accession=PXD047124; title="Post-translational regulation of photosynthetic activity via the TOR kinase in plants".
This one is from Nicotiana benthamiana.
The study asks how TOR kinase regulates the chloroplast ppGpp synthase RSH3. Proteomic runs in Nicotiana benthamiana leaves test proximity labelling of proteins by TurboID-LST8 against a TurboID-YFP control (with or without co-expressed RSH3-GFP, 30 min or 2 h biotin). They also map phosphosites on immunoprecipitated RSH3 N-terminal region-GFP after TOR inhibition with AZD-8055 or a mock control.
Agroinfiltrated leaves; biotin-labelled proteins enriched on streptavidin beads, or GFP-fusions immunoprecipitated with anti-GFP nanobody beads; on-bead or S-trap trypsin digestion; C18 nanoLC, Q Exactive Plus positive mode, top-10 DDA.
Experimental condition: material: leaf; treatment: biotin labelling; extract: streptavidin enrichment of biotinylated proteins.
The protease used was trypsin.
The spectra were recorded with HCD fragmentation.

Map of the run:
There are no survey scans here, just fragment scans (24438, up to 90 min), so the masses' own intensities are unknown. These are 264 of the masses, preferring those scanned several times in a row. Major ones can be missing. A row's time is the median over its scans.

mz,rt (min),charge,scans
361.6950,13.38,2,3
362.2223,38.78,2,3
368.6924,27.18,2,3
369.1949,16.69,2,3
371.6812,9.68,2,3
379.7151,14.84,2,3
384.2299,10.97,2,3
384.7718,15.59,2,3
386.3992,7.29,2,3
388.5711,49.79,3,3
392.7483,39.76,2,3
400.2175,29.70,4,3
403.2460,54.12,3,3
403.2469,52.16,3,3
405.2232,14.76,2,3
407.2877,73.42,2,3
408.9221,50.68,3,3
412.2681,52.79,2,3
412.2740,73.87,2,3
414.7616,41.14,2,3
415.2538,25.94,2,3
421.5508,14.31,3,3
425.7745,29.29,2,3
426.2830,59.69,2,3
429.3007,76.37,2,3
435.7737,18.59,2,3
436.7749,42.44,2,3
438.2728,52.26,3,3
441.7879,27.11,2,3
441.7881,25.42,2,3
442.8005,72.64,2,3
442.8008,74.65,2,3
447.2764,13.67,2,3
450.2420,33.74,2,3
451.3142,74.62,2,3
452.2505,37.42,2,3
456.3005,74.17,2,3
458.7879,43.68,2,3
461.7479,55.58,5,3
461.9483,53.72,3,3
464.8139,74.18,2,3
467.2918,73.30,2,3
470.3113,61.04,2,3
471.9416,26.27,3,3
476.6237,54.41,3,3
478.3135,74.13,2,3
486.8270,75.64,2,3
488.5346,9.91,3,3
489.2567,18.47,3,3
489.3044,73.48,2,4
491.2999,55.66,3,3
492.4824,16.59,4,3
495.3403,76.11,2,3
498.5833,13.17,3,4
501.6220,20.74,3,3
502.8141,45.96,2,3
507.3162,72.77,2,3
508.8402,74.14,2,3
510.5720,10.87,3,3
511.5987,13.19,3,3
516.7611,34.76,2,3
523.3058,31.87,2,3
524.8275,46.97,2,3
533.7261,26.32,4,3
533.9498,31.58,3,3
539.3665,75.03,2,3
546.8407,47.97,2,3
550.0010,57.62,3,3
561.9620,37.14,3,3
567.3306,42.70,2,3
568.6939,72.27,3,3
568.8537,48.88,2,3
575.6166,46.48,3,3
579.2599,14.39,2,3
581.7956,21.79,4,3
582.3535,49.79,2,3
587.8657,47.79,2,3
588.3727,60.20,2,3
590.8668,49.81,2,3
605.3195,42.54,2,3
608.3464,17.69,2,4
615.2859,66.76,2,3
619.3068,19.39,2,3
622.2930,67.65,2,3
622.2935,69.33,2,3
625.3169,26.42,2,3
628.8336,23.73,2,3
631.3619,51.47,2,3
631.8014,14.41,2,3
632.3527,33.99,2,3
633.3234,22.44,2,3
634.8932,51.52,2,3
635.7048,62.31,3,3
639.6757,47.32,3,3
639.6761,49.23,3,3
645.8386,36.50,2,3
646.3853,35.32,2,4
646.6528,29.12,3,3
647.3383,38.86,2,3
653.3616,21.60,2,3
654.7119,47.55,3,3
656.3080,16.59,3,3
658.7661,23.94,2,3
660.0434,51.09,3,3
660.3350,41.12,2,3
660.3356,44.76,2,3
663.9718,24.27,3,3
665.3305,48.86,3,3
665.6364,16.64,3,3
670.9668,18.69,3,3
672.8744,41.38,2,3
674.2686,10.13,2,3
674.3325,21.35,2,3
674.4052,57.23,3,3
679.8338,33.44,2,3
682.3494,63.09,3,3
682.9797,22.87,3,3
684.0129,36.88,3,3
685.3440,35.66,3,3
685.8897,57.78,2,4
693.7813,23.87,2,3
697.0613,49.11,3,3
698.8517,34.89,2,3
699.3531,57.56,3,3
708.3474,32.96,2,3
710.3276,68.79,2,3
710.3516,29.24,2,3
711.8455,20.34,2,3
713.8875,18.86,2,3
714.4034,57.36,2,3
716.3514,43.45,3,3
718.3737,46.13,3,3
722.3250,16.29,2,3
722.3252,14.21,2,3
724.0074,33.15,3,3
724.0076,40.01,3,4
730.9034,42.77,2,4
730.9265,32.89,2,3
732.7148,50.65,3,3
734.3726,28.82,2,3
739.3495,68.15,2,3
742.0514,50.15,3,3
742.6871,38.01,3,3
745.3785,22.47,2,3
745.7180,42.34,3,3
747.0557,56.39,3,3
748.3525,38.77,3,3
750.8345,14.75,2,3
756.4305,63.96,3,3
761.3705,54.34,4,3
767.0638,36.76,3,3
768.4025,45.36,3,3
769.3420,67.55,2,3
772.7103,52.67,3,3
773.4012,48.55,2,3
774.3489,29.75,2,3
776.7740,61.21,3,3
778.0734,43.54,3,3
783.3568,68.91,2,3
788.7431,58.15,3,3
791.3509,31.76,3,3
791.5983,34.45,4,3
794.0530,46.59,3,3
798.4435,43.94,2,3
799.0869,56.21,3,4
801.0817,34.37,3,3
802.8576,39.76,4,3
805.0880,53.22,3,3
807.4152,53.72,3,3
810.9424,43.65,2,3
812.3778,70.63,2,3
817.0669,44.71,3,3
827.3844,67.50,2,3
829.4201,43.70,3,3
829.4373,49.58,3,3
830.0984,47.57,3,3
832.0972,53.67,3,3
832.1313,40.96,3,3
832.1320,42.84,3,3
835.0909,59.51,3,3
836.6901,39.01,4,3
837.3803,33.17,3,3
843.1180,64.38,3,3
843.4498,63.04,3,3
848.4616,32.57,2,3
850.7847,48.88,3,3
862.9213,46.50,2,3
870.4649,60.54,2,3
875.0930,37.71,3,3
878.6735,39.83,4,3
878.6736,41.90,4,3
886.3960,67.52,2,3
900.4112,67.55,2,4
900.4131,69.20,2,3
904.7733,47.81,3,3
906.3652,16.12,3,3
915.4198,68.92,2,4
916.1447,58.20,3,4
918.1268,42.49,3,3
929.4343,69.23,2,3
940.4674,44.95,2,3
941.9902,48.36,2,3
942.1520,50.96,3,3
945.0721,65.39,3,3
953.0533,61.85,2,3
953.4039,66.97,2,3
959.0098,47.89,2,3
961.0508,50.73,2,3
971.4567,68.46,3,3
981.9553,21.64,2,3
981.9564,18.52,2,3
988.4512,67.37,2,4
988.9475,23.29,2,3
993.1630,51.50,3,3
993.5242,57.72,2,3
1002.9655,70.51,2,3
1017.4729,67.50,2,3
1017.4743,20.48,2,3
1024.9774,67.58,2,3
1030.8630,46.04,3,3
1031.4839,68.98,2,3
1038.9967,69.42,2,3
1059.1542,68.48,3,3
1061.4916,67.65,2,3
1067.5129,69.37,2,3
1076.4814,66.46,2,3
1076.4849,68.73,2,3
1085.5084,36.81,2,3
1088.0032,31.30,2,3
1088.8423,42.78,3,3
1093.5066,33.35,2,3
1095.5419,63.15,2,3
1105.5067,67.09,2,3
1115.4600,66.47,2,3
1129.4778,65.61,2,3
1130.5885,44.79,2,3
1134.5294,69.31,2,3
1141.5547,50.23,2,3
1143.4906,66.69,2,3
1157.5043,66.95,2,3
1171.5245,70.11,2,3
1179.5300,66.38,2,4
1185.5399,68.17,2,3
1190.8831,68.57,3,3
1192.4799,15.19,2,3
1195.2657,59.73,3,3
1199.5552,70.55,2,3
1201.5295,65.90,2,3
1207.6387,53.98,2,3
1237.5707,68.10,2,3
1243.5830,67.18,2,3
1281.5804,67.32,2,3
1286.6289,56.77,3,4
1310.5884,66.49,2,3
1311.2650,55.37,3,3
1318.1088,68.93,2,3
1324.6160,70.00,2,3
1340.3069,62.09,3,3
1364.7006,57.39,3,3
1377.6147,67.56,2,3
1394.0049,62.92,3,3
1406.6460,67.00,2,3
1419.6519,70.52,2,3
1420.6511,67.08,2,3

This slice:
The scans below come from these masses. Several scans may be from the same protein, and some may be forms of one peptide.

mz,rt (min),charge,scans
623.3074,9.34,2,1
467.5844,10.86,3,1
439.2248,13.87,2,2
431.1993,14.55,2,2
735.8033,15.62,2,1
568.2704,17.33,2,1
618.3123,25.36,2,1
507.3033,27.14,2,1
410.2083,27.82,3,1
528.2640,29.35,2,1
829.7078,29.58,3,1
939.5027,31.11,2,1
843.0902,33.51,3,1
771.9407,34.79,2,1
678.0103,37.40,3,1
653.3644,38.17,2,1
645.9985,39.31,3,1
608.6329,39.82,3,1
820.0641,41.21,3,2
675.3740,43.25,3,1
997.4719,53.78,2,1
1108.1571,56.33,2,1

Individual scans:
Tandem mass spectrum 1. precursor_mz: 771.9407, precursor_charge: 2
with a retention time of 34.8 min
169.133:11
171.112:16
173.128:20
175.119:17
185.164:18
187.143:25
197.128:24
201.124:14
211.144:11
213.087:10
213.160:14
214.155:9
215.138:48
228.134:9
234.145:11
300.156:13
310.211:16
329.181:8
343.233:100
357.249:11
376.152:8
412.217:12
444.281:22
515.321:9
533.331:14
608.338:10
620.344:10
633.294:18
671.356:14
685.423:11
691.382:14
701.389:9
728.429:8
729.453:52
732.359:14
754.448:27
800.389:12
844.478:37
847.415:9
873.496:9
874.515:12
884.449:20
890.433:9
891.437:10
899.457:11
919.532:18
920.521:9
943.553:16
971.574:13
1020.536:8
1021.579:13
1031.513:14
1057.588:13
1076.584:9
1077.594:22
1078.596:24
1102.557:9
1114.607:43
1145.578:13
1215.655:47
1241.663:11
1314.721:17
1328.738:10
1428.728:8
Proposed sequence: LTITGNVDPVSLVSK
Confidence: 99%
Close rivals: none found
Protein: HMA domain-containing protein (LOC104222448, A0A1U7W048, Nicotiana sylvestris)
Interpreted peaks:
234.145,y2
533.331,y5
729.453,y7
844.478,y8
943.553,y9
1057.588,y10
1114.607,y11
1215.655,y12
608.338,y12++
1328.738,y13
215.138,b2
515.321,y5-H2O
197.128,b2-H2O
310.211,b3-H2O
187.143,a2

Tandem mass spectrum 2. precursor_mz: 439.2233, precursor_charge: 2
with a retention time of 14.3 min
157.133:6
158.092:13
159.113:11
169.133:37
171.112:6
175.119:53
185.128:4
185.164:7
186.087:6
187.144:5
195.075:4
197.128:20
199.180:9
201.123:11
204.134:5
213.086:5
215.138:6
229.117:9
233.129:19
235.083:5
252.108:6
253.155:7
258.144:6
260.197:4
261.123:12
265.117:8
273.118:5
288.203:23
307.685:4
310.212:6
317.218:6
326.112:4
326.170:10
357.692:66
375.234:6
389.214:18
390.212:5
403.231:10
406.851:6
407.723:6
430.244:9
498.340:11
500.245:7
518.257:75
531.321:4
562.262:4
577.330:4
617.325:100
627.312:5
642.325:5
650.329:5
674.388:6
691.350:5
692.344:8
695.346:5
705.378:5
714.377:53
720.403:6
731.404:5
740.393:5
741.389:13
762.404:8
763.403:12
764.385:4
Proposed sequence: YPVEVDR
Confidence: 99%
Close rivals: none found
Protein: Phospholipase D (NbPLD_beta, A0A0M4UPT2, Nicotiana benthamiana)
Interpreted peaks:
175.119,y1
389.214,y3
518.257,y4
617.325,y5
714.377,y6
357.692,y6++
261.123,b2
158.092,y1-NH3
273.118,y2-NH3
500.245,y4-H2O
233.129,a2
169.133,PV-CO internal
197.128,PV internal
201.123,VE-CO internal
229.117,VE internal
326.170,PVE internal

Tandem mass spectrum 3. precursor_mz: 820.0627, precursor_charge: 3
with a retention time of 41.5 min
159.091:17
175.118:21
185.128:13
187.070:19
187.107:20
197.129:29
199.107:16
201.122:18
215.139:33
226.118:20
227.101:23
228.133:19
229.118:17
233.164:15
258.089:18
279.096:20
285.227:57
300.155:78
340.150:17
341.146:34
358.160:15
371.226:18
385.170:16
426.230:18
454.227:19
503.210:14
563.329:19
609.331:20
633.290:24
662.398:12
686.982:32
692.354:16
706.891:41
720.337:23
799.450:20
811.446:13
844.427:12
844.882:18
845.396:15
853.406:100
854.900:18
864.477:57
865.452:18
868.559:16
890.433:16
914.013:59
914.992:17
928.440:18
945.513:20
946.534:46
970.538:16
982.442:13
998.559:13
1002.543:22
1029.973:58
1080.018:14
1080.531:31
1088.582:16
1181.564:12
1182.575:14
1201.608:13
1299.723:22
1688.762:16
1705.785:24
Proposed sequence: IADVPC(cam)LGEDDADTWHVQIFR with an M+1 precursor
Confidence: 90%
Close rivals: none found
Protein: Phospholipase D (NbPLD_beta, A0A0M4UPT2, Nicotiana benthamiana)
Interpreted peaks:
175.118,y1
563.329,y4
662.398,y5
799.450,y6
1201.608,y9
1688.762,y14
844.882,y14++
1029.973,y17++
185.128,b2
300.155,b3
159.091,imm W

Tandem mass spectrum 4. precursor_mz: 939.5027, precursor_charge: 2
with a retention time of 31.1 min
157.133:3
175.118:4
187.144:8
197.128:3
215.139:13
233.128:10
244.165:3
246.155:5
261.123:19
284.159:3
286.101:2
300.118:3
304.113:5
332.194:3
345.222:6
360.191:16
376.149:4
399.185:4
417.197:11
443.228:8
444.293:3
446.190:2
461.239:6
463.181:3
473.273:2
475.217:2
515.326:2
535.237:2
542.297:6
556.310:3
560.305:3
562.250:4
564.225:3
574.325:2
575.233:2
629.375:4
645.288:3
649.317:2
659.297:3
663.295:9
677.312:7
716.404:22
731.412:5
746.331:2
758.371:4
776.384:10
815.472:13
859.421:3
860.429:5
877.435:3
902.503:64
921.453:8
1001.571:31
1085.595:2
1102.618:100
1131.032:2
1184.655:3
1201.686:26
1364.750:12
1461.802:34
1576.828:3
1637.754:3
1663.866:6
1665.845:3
Proposed sequence: ITSDPYVTVSVSNAVVAR
Confidence: 99%
Close rivals: none found
Protein: Phospholipase D (NbPLD_beta, A0A0M4UPT2, Nicotiana benthamiana)
Interpreted peaks:
175.118,y1
246.155,y2
345.222,y3
444.293,y4
515.326,y5
629.375,y6
716.404,y7
815.472,y8
902.503,y9
1001.571,y10
1102.618,y11
1201.686,y12
1364.750,y13
1461.802,y14
731.412,y14++
1576.828,y15
1663.866,y16
215.139,b2
417.197,b4
677.312,b6
776.384,b7
877.435,b8
1085.595,y11-NH3
1184.655,y12-NH3
197.128,b2-H2O
284.159,b3-H2O
399.185,b4-H2O
659.297,b6-H2O
758.371,b7-H2O
859.421,b8-H2O
187.144,a2
649.317,a6
233.128,PY-CO internal
261.123,PY internal
286.101,TSD-H2O internal
300.118,SDP internal
304.113,TSD internal
360.191,PYV internal
376.149,DPY internal
461.239,PYVT internal
463.181,SDPY internal
475.217,DPYV internal
560.305,PYVTV internal

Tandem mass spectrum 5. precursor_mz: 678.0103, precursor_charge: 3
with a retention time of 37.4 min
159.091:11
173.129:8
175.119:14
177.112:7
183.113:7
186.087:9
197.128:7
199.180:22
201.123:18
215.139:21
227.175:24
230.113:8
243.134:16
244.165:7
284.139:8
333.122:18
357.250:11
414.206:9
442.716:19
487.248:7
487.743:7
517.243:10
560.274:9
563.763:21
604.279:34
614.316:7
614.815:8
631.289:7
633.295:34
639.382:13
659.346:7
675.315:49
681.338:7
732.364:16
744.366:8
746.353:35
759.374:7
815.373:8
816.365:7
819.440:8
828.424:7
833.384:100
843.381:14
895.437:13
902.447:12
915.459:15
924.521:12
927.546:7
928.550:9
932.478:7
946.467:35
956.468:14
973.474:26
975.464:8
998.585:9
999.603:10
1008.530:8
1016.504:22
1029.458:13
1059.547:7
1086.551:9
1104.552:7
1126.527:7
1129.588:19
Proposed sequence: NAM(ox)IGGALTGALISAASNNNR
Confidence: 99%
Close rivals: none found
Protein: Outer envelope pore protein 16, chloroplastic isoform X1 (LOC107832217, A0A1S4DQ11, Nicotiana tabacum)
Interpreted peaks:
175.119,y1
517.243,y4
604.279,y5
675.315,y6
746.353,y7
833.384,y8
946.467,y9
1059.547,y10
186.087,b2
333.122,b3
631.289,b7
744.366,b8
973.474,b11
1086.551,b12
815.373,y8-H2O
816.365,y8-NH3
915.459,y19-NH3++
173.129,IS-CO internal
183.113,IS-H2O internal
197.128,LT-H2O internal
199.180,LI-CO internal
201.123,IS internal
215.139,LT internal
227.175,LI internal
230.113,TGA internal

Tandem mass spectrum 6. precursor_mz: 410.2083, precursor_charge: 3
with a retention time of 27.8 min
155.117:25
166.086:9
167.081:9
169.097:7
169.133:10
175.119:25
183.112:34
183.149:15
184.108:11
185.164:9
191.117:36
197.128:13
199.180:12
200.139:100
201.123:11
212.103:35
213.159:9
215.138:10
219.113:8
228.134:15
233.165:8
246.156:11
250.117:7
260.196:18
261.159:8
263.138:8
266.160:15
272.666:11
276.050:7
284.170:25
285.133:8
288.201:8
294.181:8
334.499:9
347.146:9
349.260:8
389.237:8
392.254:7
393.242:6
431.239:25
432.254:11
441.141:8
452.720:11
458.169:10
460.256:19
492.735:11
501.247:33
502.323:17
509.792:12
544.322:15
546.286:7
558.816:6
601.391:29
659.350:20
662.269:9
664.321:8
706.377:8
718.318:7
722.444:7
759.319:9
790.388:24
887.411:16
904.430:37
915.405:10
Proposed sequence: NLPNMDLFHK
Confidence: 99%
Close rivals: none found
Protein: Phospholipase D (NbPLD_beta, A0A0M4UPT2, Nicotiana benthamiana)
Interpreted peaks:
284.170,y2
431.239,y3
544.322,y4
272.666,y4++
659.350,y5
790.388,y6
904.430,y7
452.720,y7++
501.247,y8++
334.499,y8+++
228.134,b2
266.160,y2-H2O
887.411,y7-NH3
492.735,y8-NH3++
200.139,a2
458.169,PNMD internal
718.318,PNMDLF internal

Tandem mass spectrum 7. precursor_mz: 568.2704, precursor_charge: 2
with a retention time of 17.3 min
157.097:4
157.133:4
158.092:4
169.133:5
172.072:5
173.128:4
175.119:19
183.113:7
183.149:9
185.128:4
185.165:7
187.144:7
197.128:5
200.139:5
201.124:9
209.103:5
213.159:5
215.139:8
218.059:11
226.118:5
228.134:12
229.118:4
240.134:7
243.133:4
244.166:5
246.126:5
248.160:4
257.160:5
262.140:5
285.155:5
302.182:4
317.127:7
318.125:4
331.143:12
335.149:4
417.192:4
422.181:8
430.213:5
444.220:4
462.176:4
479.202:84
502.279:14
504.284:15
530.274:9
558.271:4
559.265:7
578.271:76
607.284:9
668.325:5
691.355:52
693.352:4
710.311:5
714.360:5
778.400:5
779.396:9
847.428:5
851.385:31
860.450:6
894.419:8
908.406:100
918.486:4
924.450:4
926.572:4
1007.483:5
Proposed sequence: AGVGC(cam)LVGSC(cam)R
Confidence: 99%
Close rivals: none found
Protein: Probable mannitol dehydrogenase (LOC104216600, A0A1U7VSU3, Nicotiana sylvestris)
Interpreted peaks:
175.119,y1
335.149,y2
422.181,y3
479.202,y4
578.271,y5
691.355,y6
851.385,y7
908.406,y8
1007.483,y9
228.134,b3
285.155,b4
558.271,b6
714.360,b8
158.092,y1-NH3
318.125,y2-NH3
462.176,y4-NH3
417.192,y7-H2O++
200.139,a3
257.160,a4
530.274,a6
559.265,p-H2O++
157.097,GV internal
185.165,LV-CO internal
213.159,LV internal
218.059,GC(cam) internal
317.127,VGC(cam) internal
331.143,GC(cam)L internal
430.213,VGC(cam)L internal

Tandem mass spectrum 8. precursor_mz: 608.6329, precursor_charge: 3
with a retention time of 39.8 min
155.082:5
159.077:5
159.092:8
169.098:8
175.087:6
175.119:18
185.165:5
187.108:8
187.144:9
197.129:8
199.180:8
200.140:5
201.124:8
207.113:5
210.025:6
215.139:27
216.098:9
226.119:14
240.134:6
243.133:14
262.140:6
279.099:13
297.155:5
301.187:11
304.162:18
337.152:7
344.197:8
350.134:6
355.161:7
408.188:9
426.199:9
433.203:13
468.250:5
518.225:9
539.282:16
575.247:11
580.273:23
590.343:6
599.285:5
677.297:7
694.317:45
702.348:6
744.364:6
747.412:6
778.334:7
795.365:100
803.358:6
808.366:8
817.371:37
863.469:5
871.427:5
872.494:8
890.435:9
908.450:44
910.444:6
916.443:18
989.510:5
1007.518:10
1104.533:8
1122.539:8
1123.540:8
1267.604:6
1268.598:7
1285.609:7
Proposed sequence: IEGPAAYDVLTNFEER
Confidence: 99%
Close rivals: none found
Protein: Phospholipase D (NbPLD_beta, A0A0M4UPT2, Nicotiana benthamiana)
Interpreted peaks:
175.119,y1
304.162,y2
433.203,y3
580.273,y4
694.317,y5
795.365,y6
908.450,y7
1007.518,y8
1122.539,y9
1285.609,y10
243.133,b2
468.250,b5
539.282,b6
702.348,b7
817.371,b8
916.443,b9
677.297,y5-NH3
778.334,y6-NH3
890.435,y7-H2O
989.510,y8-H2O
1104.533,y9-H2O
1267.604,y10-H2O
215.139,a2
155.082,GP internal
169.098,PA internal
216.098,TN internal
226.119,GPA internal
240.134,PAA internal
279.099,YD internal
297.155,GPAA internal
350.134,AYD internal
355.161,EGPA internal
518.225,PAAYD internal
1123.540,y9 13C
1268.598,y10-H2O 13C

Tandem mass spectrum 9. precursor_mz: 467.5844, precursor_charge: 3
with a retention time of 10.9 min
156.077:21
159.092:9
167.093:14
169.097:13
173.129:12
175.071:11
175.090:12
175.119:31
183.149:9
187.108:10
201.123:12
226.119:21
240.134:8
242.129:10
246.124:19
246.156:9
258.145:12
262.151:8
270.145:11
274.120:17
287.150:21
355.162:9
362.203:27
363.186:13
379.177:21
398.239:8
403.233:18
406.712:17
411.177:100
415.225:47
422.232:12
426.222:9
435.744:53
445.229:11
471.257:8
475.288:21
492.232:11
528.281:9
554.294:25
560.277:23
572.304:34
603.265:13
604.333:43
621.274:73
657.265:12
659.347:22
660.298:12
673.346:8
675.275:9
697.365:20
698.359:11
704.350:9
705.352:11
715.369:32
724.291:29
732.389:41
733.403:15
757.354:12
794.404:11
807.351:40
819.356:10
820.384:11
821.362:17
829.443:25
Proposed sequence: SSKPATPQELSQK
Confidence: 99%
Close rivals: none found
Protein: Phospholipase D (NbPLD_beta, A0A0M4UPT2, Nicotiana benthamiana)
Interpreted peaks:
362.203,y3
475.288,y4
604.333,y5
732.389,y6
829.443,y7
415.225,y7++
175.071,b2
471.257,b5
572.304,b6
258.145,y2-NH3
715.369,y6-NH3
406.712,y7-NH3++
554.294,b6-H2O
270.145,PAT internal
355.162,PQE internal
398.239,KPAT internal

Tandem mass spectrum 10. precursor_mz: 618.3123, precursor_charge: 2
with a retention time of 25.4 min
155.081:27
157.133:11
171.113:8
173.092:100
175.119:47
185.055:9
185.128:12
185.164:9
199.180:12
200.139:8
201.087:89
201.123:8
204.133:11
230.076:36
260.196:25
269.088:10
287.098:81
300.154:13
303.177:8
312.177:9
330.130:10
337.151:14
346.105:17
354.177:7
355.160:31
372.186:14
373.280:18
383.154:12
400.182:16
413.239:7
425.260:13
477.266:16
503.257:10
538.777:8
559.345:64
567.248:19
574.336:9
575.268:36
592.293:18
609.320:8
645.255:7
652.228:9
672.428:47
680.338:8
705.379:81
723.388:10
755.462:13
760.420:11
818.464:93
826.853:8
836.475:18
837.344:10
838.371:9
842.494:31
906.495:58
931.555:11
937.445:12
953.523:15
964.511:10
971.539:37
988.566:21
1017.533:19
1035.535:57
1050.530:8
Proposed sequence: AEESM(ox)LGEILK
Confidence: 99%
Close rivals: none found
Protein: Phospholipase D (NbPLD_beta, A0A0M4UPT2, Nicotiana benthamiana)
Interpreted peaks:
260.196,y2
373.280,y3
559.345,y5
672.428,y6
906.495,y8
1035.535,y9
201.087,b2
330.130,b3
755.462,y7-CH4SO
842.494,y8-CH4SO
971.539,y9-CH4SO
1017.533,y9-H2O
173.092,a2
300.154,LGE internal
413.239,LGEI internal

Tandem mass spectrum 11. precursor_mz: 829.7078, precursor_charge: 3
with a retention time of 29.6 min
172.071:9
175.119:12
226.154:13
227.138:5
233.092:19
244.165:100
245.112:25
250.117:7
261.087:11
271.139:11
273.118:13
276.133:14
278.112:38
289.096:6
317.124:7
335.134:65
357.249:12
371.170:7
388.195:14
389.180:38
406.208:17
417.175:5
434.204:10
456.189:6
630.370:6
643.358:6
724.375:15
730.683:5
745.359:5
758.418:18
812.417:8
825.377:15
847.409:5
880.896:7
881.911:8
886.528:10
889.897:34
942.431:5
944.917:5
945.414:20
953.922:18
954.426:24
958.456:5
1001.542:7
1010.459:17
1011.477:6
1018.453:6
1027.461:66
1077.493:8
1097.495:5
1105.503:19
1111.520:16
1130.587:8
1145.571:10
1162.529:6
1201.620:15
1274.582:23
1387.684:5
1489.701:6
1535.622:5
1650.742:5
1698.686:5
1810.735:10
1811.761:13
Proposed sequence: YNGVFQEC(cam)C(cam)QAEDKGAC(cam)LLPK
Confidence: 99%
Close rivals: none found
Protein: Albumin (ALB, P02769, Bos taurus), a common contaminant
Interpreted peaks:
244.165,y2
357.249,y3
630.370,y5
758.418,y7
886.528,y8
1001.542,y9
1130.587,y10
1201.620,y11
1489.701,y13
745.359,y13++
825.377,y14++
889.897,y15++
953.922,y16++
1027.461,y17++
1105.503,y19++
1162.529,y20++
278.112,b2
335.134,b3
434.204,b4
226.154,y2-H2O
227.138,y2-NH3
880.896,y15-H2O++
944.917,y16-H2O++
945.414,y16-NH3++
1018.453,y17-H2O++
261.087,b2-NH3
317.124,b3-H2O
417.175,b4-NH3
250.117,a2
406.208,a4
172.071,NG internal
271.139,NGV internal
276.133,FQ internal
289.096,C(cam)Q internal
954.426,y16++ 13C

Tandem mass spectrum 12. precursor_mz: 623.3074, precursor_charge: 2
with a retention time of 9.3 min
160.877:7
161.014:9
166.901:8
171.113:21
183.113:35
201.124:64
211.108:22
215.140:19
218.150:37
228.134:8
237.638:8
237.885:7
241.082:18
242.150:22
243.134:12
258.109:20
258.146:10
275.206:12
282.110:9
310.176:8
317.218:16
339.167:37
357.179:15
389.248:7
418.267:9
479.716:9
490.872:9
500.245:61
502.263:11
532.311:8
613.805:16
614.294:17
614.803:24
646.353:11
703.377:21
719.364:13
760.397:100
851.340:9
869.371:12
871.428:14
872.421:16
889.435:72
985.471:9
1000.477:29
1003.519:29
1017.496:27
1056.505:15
Proposed sequence: EVQEGGNNTVAK
Confidence: 99%
Close rivals: none found
Protein: Phospholipase D (NbPLD_beta, A0A0M4UPT2, Nicotiana benthamiana)
Interpreted peaks:
218.150,y2
317.218,y3
418.267,y4
532.311,y5
646.353,y6
703.377,y7
760.397,y8
889.435,y9
1017.496,y10
357.179,b3
871.428,y9-H2O
872.421,y9-NH3
1000.477,y10-NH3
500.245,y10-H2O++
211.108,b2-H2O
339.167,b3-H2O
201.124,a2
614.294,p-H2O++
614.803,p-NH3++
171.113,VA internal
228.134,VQ internal
258.109,QE internal

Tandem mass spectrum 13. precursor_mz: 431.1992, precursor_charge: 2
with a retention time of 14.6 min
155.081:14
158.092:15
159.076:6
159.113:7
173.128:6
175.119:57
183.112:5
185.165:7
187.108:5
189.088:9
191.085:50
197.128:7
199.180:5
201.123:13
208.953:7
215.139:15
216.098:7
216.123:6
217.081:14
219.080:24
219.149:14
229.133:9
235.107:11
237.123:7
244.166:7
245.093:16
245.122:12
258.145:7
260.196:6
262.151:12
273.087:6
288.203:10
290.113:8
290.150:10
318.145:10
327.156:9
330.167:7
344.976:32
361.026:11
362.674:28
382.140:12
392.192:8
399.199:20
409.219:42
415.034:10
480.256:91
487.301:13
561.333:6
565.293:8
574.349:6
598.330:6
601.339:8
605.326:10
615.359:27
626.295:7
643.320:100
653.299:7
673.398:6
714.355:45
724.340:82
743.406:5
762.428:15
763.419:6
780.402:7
Proposed sequence: M(ox)AYAFSR
Confidence: 99%
Close rivals: none found
Protein: Amino-acid permease BAT1 homolog isoform X1 (LOC104234830, A0A1U7XII6, Nicotiana sylvestris)
Interpreted peaks:
175.119,y1
262.151,y2
409.219,y3
480.256,y4
643.320,y5
714.355,y6
219.080,b2
382.140,b3
158.092,y1-NH3
245.122,y2-NH3
392.192,y3-NH3
626.295,y5-NH3
155.081,b2-CH4SO
318.145,b3-CH4SO
191.085,a2
399.199,p-CH4SO++
235.107,AY internal

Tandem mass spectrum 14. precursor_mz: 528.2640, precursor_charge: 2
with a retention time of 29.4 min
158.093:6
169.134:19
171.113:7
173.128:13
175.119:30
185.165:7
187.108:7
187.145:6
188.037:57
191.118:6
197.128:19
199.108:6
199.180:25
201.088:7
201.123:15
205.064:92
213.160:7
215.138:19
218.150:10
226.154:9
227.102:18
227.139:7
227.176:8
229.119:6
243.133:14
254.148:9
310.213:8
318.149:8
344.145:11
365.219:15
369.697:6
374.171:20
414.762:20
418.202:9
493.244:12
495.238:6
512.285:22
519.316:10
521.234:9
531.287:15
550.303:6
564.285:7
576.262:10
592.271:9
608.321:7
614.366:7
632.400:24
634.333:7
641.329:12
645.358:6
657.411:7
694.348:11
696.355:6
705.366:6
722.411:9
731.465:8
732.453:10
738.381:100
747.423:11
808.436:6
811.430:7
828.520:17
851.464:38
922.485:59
Proposed sequence: GM(ox)LPEFFAK
Confidence: 99%
Close rivals: none found
Protein: Polyamine transporter At1g31830 isoform X1 (LOC107781316, A0A1S3YZ71, Nicotiana tabacum)
Interpreted peaks:
218.150,y2
365.219,y3
512.285,y4
641.329,y5
738.381,y6
369.697,y6++
851.464,y7
205.064,b2
318.149,b3
201.123,y2-NH3
254.148,b3-CH4SO
374.171,PEF internal

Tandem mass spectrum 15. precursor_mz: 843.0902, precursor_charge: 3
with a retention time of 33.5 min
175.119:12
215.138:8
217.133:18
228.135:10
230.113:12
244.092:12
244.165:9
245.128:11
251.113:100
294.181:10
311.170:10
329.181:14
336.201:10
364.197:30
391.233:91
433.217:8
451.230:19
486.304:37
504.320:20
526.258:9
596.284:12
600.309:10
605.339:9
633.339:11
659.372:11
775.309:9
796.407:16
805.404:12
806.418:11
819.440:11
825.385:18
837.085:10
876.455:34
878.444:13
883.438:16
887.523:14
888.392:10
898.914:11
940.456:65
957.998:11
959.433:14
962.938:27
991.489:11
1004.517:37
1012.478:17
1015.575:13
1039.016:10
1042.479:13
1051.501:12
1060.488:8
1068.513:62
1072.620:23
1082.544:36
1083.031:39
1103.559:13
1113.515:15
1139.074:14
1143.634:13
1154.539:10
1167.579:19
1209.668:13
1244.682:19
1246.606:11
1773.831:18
Proposed sequence: (ac)-AHLSYSDSISSQHGQGVQVLPFK
Confidence: 50%
Close rivals: (ac)-AHLSYSDSLSSQHGQGVQVLPFK (confidence 50%)
Protein: Phospholipase D (NbPLD_beta, A0A0M4UPT2, Nicotiana benthamiana)
Interpreted peaks, taking the likeliest candidate:
294.181,y2
391.233,y3
504.320,y4
887.523,y8
1015.575,y9
1072.620,y10
1209.668,y11
605.339,y11++
1039.016,y19++
1082.544,y20++
1139.074,y21++
805.404,y22+++
251.113,b2
364.197,b3
451.230,b4
898.914,b17++
962.938,b18++
1012.478,b19++
486.304,y4-H2O
433.217,b4-H2O
596.284,b5-H2O
1060.488,b20-NH3++
336.201,a3
837.085,p-H2O+++
217.133,PF-CO internal
228.135,VQ internal
245.128,PF internal

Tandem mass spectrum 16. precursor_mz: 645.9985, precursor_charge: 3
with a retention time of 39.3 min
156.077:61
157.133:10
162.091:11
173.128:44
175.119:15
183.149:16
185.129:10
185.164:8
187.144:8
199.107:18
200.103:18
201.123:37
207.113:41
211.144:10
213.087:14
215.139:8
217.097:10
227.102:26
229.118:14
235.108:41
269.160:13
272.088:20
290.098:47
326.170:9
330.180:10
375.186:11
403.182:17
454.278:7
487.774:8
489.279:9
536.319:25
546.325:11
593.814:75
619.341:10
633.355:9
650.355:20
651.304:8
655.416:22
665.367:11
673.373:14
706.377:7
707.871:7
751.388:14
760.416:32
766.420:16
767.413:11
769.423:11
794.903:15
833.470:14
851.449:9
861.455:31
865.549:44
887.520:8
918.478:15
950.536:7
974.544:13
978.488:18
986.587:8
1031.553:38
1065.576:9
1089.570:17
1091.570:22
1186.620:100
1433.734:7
Proposed sequence: FSISSDLPDITSHGPLLH
Confidence: 99%
Close rivals: none found
Protein: Polyamine transporter At1g31830 isoform X1 (LOC107781316, A0A1S3YZ71, Nicotiana tabacum)
Interpreted peaks:
156.077,y1
269.160,y2
536.319,y5
673.373,y6
760.416,y7
861.455,y8
974.544,y9
487.774,y9++
1089.570,y10
1186.620,y11
593.814,y11++
650.355,y12++
707.871,y13++
751.388,y14++
794.903,y15++
851.449,y16++
235.108,b2
217.097,b2-H2O
330.180,b3-H2O
207.113,a2
173.128,SI-CO internal
183.149,LP-CO internal
187.144,IT-CO internal
201.123,SI internal
211.144,LP internal
213.087,PD internal
215.139,IT internal
229.118,DL internal
272.088,SSD-H2O internal
290.098,SSD internal
326.170,DLP internal
375.186,SISS internal
403.182,ISSD internal

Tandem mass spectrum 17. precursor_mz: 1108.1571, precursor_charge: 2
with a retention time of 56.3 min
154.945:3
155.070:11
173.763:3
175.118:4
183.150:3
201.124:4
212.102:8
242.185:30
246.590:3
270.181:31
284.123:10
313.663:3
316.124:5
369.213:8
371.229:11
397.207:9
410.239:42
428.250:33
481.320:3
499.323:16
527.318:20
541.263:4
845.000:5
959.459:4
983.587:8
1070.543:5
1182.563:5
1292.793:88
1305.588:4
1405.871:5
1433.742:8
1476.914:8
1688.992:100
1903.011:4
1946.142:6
Proposed sequence: (cam)-IVTGVPDAIPVIGSPLVELLR
Confidence: 40%
Close rivals: none found
Protein: Cytochrome b6 (LOC107769160, A0A1S3XVT6, Nicotiana tabacum), if the peptide is right
Interpreted peaks:
175.118,y1
983.587,y9
1292.793,y12
1405.871,y13
1476.914,y14
1688.992,y16
845.000,y16++
1946.142,y19
270.181,b2
371.229,b3
428.250,b4
527.318,b5
410.239,b4-H2O
242.185,a2
499.323,a5
201.124,VT internal
284.123,PDA internal
397.207,PDAI internal

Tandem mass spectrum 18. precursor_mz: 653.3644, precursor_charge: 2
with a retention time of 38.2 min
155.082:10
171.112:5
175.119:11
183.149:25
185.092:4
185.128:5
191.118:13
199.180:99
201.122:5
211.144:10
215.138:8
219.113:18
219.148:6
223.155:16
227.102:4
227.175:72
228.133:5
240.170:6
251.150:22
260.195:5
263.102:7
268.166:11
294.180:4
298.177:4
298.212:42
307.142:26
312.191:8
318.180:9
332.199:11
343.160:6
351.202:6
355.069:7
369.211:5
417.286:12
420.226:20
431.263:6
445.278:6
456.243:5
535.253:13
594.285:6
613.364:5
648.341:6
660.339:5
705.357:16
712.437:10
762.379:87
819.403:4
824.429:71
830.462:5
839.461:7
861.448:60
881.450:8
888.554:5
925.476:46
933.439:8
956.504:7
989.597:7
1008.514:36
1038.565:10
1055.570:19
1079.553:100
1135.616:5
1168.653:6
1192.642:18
Proposed sequence: IIAFVGGLDLC(cam)K
Confidence: 99%
Close rivals: none found
Protein: Phospholipase D (NbPLD_beta, A0A0M4UPT2, Nicotiana benthamiana)
Interpreted peaks:
307.142,y2
420.226,y3
535.253,y4
648.341,y5
705.357,y6
762.379,y7
861.448,y8
1008.514,y9
1079.553,y10
1192.642,y11
227.175,b2
298.212,b3
445.278,b4
199.180,a2
417.286,a4
171.112,GL internal
185.128,IA internal
191.118,AF-CO internal
219.113,AF internal
228.133,GGL internal
318.180,AFV internal
343.160,GGLD internal
431.263,IAFV internal

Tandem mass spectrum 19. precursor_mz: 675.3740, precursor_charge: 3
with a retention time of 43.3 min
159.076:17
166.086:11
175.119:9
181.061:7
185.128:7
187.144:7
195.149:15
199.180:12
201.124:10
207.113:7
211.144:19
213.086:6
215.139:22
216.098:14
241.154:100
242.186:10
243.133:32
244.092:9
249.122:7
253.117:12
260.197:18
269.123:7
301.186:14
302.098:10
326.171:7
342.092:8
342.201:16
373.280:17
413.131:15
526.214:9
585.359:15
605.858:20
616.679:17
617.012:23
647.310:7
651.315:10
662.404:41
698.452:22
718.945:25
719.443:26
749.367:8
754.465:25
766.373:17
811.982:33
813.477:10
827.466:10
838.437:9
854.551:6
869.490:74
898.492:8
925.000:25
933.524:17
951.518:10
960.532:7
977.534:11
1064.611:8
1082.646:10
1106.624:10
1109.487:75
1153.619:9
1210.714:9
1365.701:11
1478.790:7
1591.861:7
Proposed sequence: ASQDDALLQLDRIPDILK
Confidence: 99%
Close rivals: none found
Protein: Phospholipase D (NbPLD_beta, A0A0M4UPT2, Nicotiana benthamiana)
Interpreted peaks:
260.197,y2
373.280,y3
187.144,y3++
585.359,y5
698.452,y6
854.551,y7
1082.646,y9
1210.714,y10
605.858,y10++
662.404,y11++
718.945,y12++
754.465,y13++
811.982,y14++
869.490,y15++
933.524,y16++
159.076,b2
242.186,y2-H2O
925.000,y16-NH3++
269.123,b3-H2O
302.098,DDA internal
326.171,IPD internal
342.201,DIL internal
719.443,y12++ 13C

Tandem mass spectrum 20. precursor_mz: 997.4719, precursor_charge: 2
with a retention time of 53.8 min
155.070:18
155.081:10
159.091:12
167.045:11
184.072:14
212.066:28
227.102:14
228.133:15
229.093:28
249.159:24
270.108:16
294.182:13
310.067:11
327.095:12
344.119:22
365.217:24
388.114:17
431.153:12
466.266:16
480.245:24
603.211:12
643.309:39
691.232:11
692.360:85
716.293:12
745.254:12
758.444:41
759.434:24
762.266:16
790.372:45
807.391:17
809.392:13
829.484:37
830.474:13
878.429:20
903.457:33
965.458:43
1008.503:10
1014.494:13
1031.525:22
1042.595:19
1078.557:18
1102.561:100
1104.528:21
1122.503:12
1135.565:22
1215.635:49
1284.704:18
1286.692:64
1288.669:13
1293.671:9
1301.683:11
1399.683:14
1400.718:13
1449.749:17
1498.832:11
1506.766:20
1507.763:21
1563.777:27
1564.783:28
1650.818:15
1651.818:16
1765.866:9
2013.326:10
Proposed sequence: NNDSGGYAIAQIFYDAFK
Confidence: 99%
Close rivals: none found
Protein: Amino-acid permease BAT1 homolog isoform X1 (LOC104234830, A0A1U7XII6, Nicotiana sylvestris)
Interpreted peaks:
294.182,y2
365.217,y3
480.245,y4
643.309,y5
790.372,y6
903.457,y7
1031.525,y8
1102.561,y9
1215.635,y10
1286.692,y11
1449.749,y12
1506.766,y13
1563.777,y14
1650.818,y15
1765.866,y16
229.093,b2
344.119,b3
431.153,b4
1014.494,y8-NH3
212.066,b2-NH3
327.095,b3-NH3
691.232,b7-NH3
762.266,b8-NH3
1507.763,y13 13C
1564.783,y14 13C
1651.818,y15 13C

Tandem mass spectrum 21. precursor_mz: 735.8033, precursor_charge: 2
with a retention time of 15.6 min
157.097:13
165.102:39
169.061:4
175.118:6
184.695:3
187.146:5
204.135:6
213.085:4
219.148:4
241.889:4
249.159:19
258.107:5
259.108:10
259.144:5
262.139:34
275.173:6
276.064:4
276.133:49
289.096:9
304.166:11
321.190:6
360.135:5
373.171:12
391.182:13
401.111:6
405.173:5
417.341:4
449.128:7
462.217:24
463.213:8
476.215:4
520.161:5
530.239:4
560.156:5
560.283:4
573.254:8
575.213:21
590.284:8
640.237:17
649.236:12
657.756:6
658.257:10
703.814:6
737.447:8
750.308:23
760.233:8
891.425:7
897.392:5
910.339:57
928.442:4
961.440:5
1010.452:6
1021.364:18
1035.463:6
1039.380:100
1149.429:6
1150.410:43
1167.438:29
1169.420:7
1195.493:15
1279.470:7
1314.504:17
Proposed sequence: GVFQEC(cam)C(cam)QAEDK
Confidence: 99%
Close rivals: none found
Protein: Albumin (ALB, P02769, Bos taurus), a common contaminant
Interpreted peaks:
262.139,y2
391.182,y3
462.217,y4
750.308,y6
910.339,y7
1039.380,y8
1167.438,y9
1314.504,y10
657.756,y10++
157.097,b2
304.166,b3
373.171,y3-H2O
573.254,y5-NH3
1021.364,y8-H2O
1149.429,y9-H2O
1150.410,y9-NH3
575.213,y9-H2O++
258.107,QE internal
276.133,FQ internal
289.096,C(cam)Q internal
360.135,C(cam)QA internal
405.173,FQE internal
449.128,C(cam)C(cam)Q internal
520.161,C(cam)C(cam)QA internal

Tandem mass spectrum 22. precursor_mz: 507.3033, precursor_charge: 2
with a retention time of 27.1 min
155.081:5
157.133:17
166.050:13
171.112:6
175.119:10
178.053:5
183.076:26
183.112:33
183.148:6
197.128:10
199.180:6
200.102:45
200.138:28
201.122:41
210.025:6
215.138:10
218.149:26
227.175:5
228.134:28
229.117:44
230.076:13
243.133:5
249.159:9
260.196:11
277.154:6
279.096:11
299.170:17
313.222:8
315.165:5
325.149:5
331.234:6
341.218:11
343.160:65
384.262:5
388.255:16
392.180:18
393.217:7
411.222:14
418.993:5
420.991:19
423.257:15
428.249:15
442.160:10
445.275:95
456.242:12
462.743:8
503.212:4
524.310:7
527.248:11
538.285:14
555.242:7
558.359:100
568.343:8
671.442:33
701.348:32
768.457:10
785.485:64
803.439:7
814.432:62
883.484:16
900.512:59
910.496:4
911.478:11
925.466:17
Proposed sequence: LDNLIGGLAK
Confidence: 99%
Close rivals: none found
Protein: Phospholipase D (NbPLD_beta, A0A0M4UPT2, Nicotiana benthamiana)
Interpreted peaks:
218.149,y2
331.234,y3
388.255,y4
445.275,y5
558.359,y6
671.442,y7
785.485,y8
900.512,y9
229.117,b2
343.160,b3
456.242,b4
200.138,y2-H2O
313.222,y3-H2O
428.249,y5-NH3
768.457,y8-NH3
883.484,y9-NH3
325.149,b3-H2O
201.122,a2
315.165,a3
171.112,IG internal
199.180,LI-CO internal
227.175,LI internal
228.134,NL internal
230.076,DN internal
299.170,GGLA internal
341.218,NLI internal

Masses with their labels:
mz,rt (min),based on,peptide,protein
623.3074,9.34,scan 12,EVQEGGNNTVAK,Phospholipase D (A0A0M4UPT2)
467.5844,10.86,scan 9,SSKPATPQELSQK,Phospholipase D (A0A0M4UPT2)
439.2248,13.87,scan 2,YPVEVDR,Phospholipase D (A0A0M4UPT2)
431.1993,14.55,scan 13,M(ox)AYAFSR,Amino-acid permease BAT1 homolog isoform X1 (A0A1U7XII6)
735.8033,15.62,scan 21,GVFQEC(cam)C(cam)QAEDK,"ALB of Bos taurus, a contaminant"
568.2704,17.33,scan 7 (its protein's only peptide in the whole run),AGVGC(cam)LVGSC(cam)R,Probable mannitol dehydrogenase (A0A1U7VSU3) (rests on one peptide)
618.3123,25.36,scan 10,AEESM(ox)LGEILK,Phospholipase D (A0A0M4UPT2)
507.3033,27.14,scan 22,LDNLIGGLAK,Phospholipase D (A0A0M4UPT2)
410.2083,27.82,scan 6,NLPNMDLFHK,Phospholipase D (A0A0M4UPT2)
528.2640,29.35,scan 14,GM(ox)LPEFFAK,Polyamine transporter At1g31830 isoform X1 (A0A1S3YZ71)
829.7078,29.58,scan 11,YNGVFQEC(cam)C(cam)QAEDKGAC(cam)LLPK,"ALB of Bos taurus, a contaminant"
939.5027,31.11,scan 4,ITSDPYVTVSVSNAVVAR,Phospholipase D (A0A0M4UPT2)
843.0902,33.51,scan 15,(ac)-AHLSYSDSISSQHGQGVQVLPFK (I or L uncertain),Phospholipase D (A0A0M4UPT2)
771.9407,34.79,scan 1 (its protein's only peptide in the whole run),LTITGNVDPVSLVSK,HMA domain-containing protein (A0A1U7W048) (rests on one peptide)
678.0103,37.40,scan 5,NAM(ox)IGGALTGALISAASNNNR,"Outer envelope pore protein 16, chloroplastic isoform X1 (A0A1S4DQ11)"
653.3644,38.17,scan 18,IIAFVGGLDLC(cam)K,Phospholipase D (A0A0M4UPT2)
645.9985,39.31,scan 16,FSISSDLPDITSHGPLLH,Polyamine transporter At1g31830 isoform X1 (A0A1S3YZ71)
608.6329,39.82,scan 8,IEGPAAYDVLTNFEER,Phospholipase D (A0A0M4UPT2)
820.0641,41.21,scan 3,IADVPC(cam)LGEDDADTWHVQIFR with an M+1 precursor,Phospholipase D (A0A0M4UPT2)
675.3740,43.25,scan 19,ASQDDALLQLDRIPDILK,Phospholipase D (A0A0M4UPT2)
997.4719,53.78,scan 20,NNDSGGYAIAQIFYDAFK,Amino-acid permease BAT1 homolog isoform X1 (A0A1U7XII6)
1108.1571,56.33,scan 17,(cam)-IVTGVPDAIPVIGSPLVELLR (only a guess),"Cytochrome b6 (A0A1S3XVT6), if the peptide is right"

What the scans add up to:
- Scans 2, 3, 4, 6, 8, 9, 10, 12, 15, 18, 19 and 22: 12 peptides of Phospholipase D (NbPLD_beta, A0A0M4UPT2, Nicotiana benthamiana). These scans cover residues 2-24, 48-57, 59-68, 79-96, 279-289, 382-393, 439-454, 469-507, 665-689 and 808-814 of its 830 residues.
- Scans 11 and 21: 2 peptides of Albumin (ALB, P02769, Bos taurus), a common contaminant. These scans cover residues 184-204 of its 607 residues.
- Scans 13 and 20: 2 peptides of Amino-acid permease BAT1 homolog isoform X1 (LOC104234830, A0A1U7XII6, Nicotiana sylvestris). These scans cover residues 416-433 and 467-473 of its 629 residues.
- Scans 14 and 16: 2 peptides of Polyamine transporter At1g31830 isoform X1 (LOC107781316, A0A1S3YZ71, Nicotiana tabacum). These scans cover residues 391-399 and 521-538 of its 538 residues.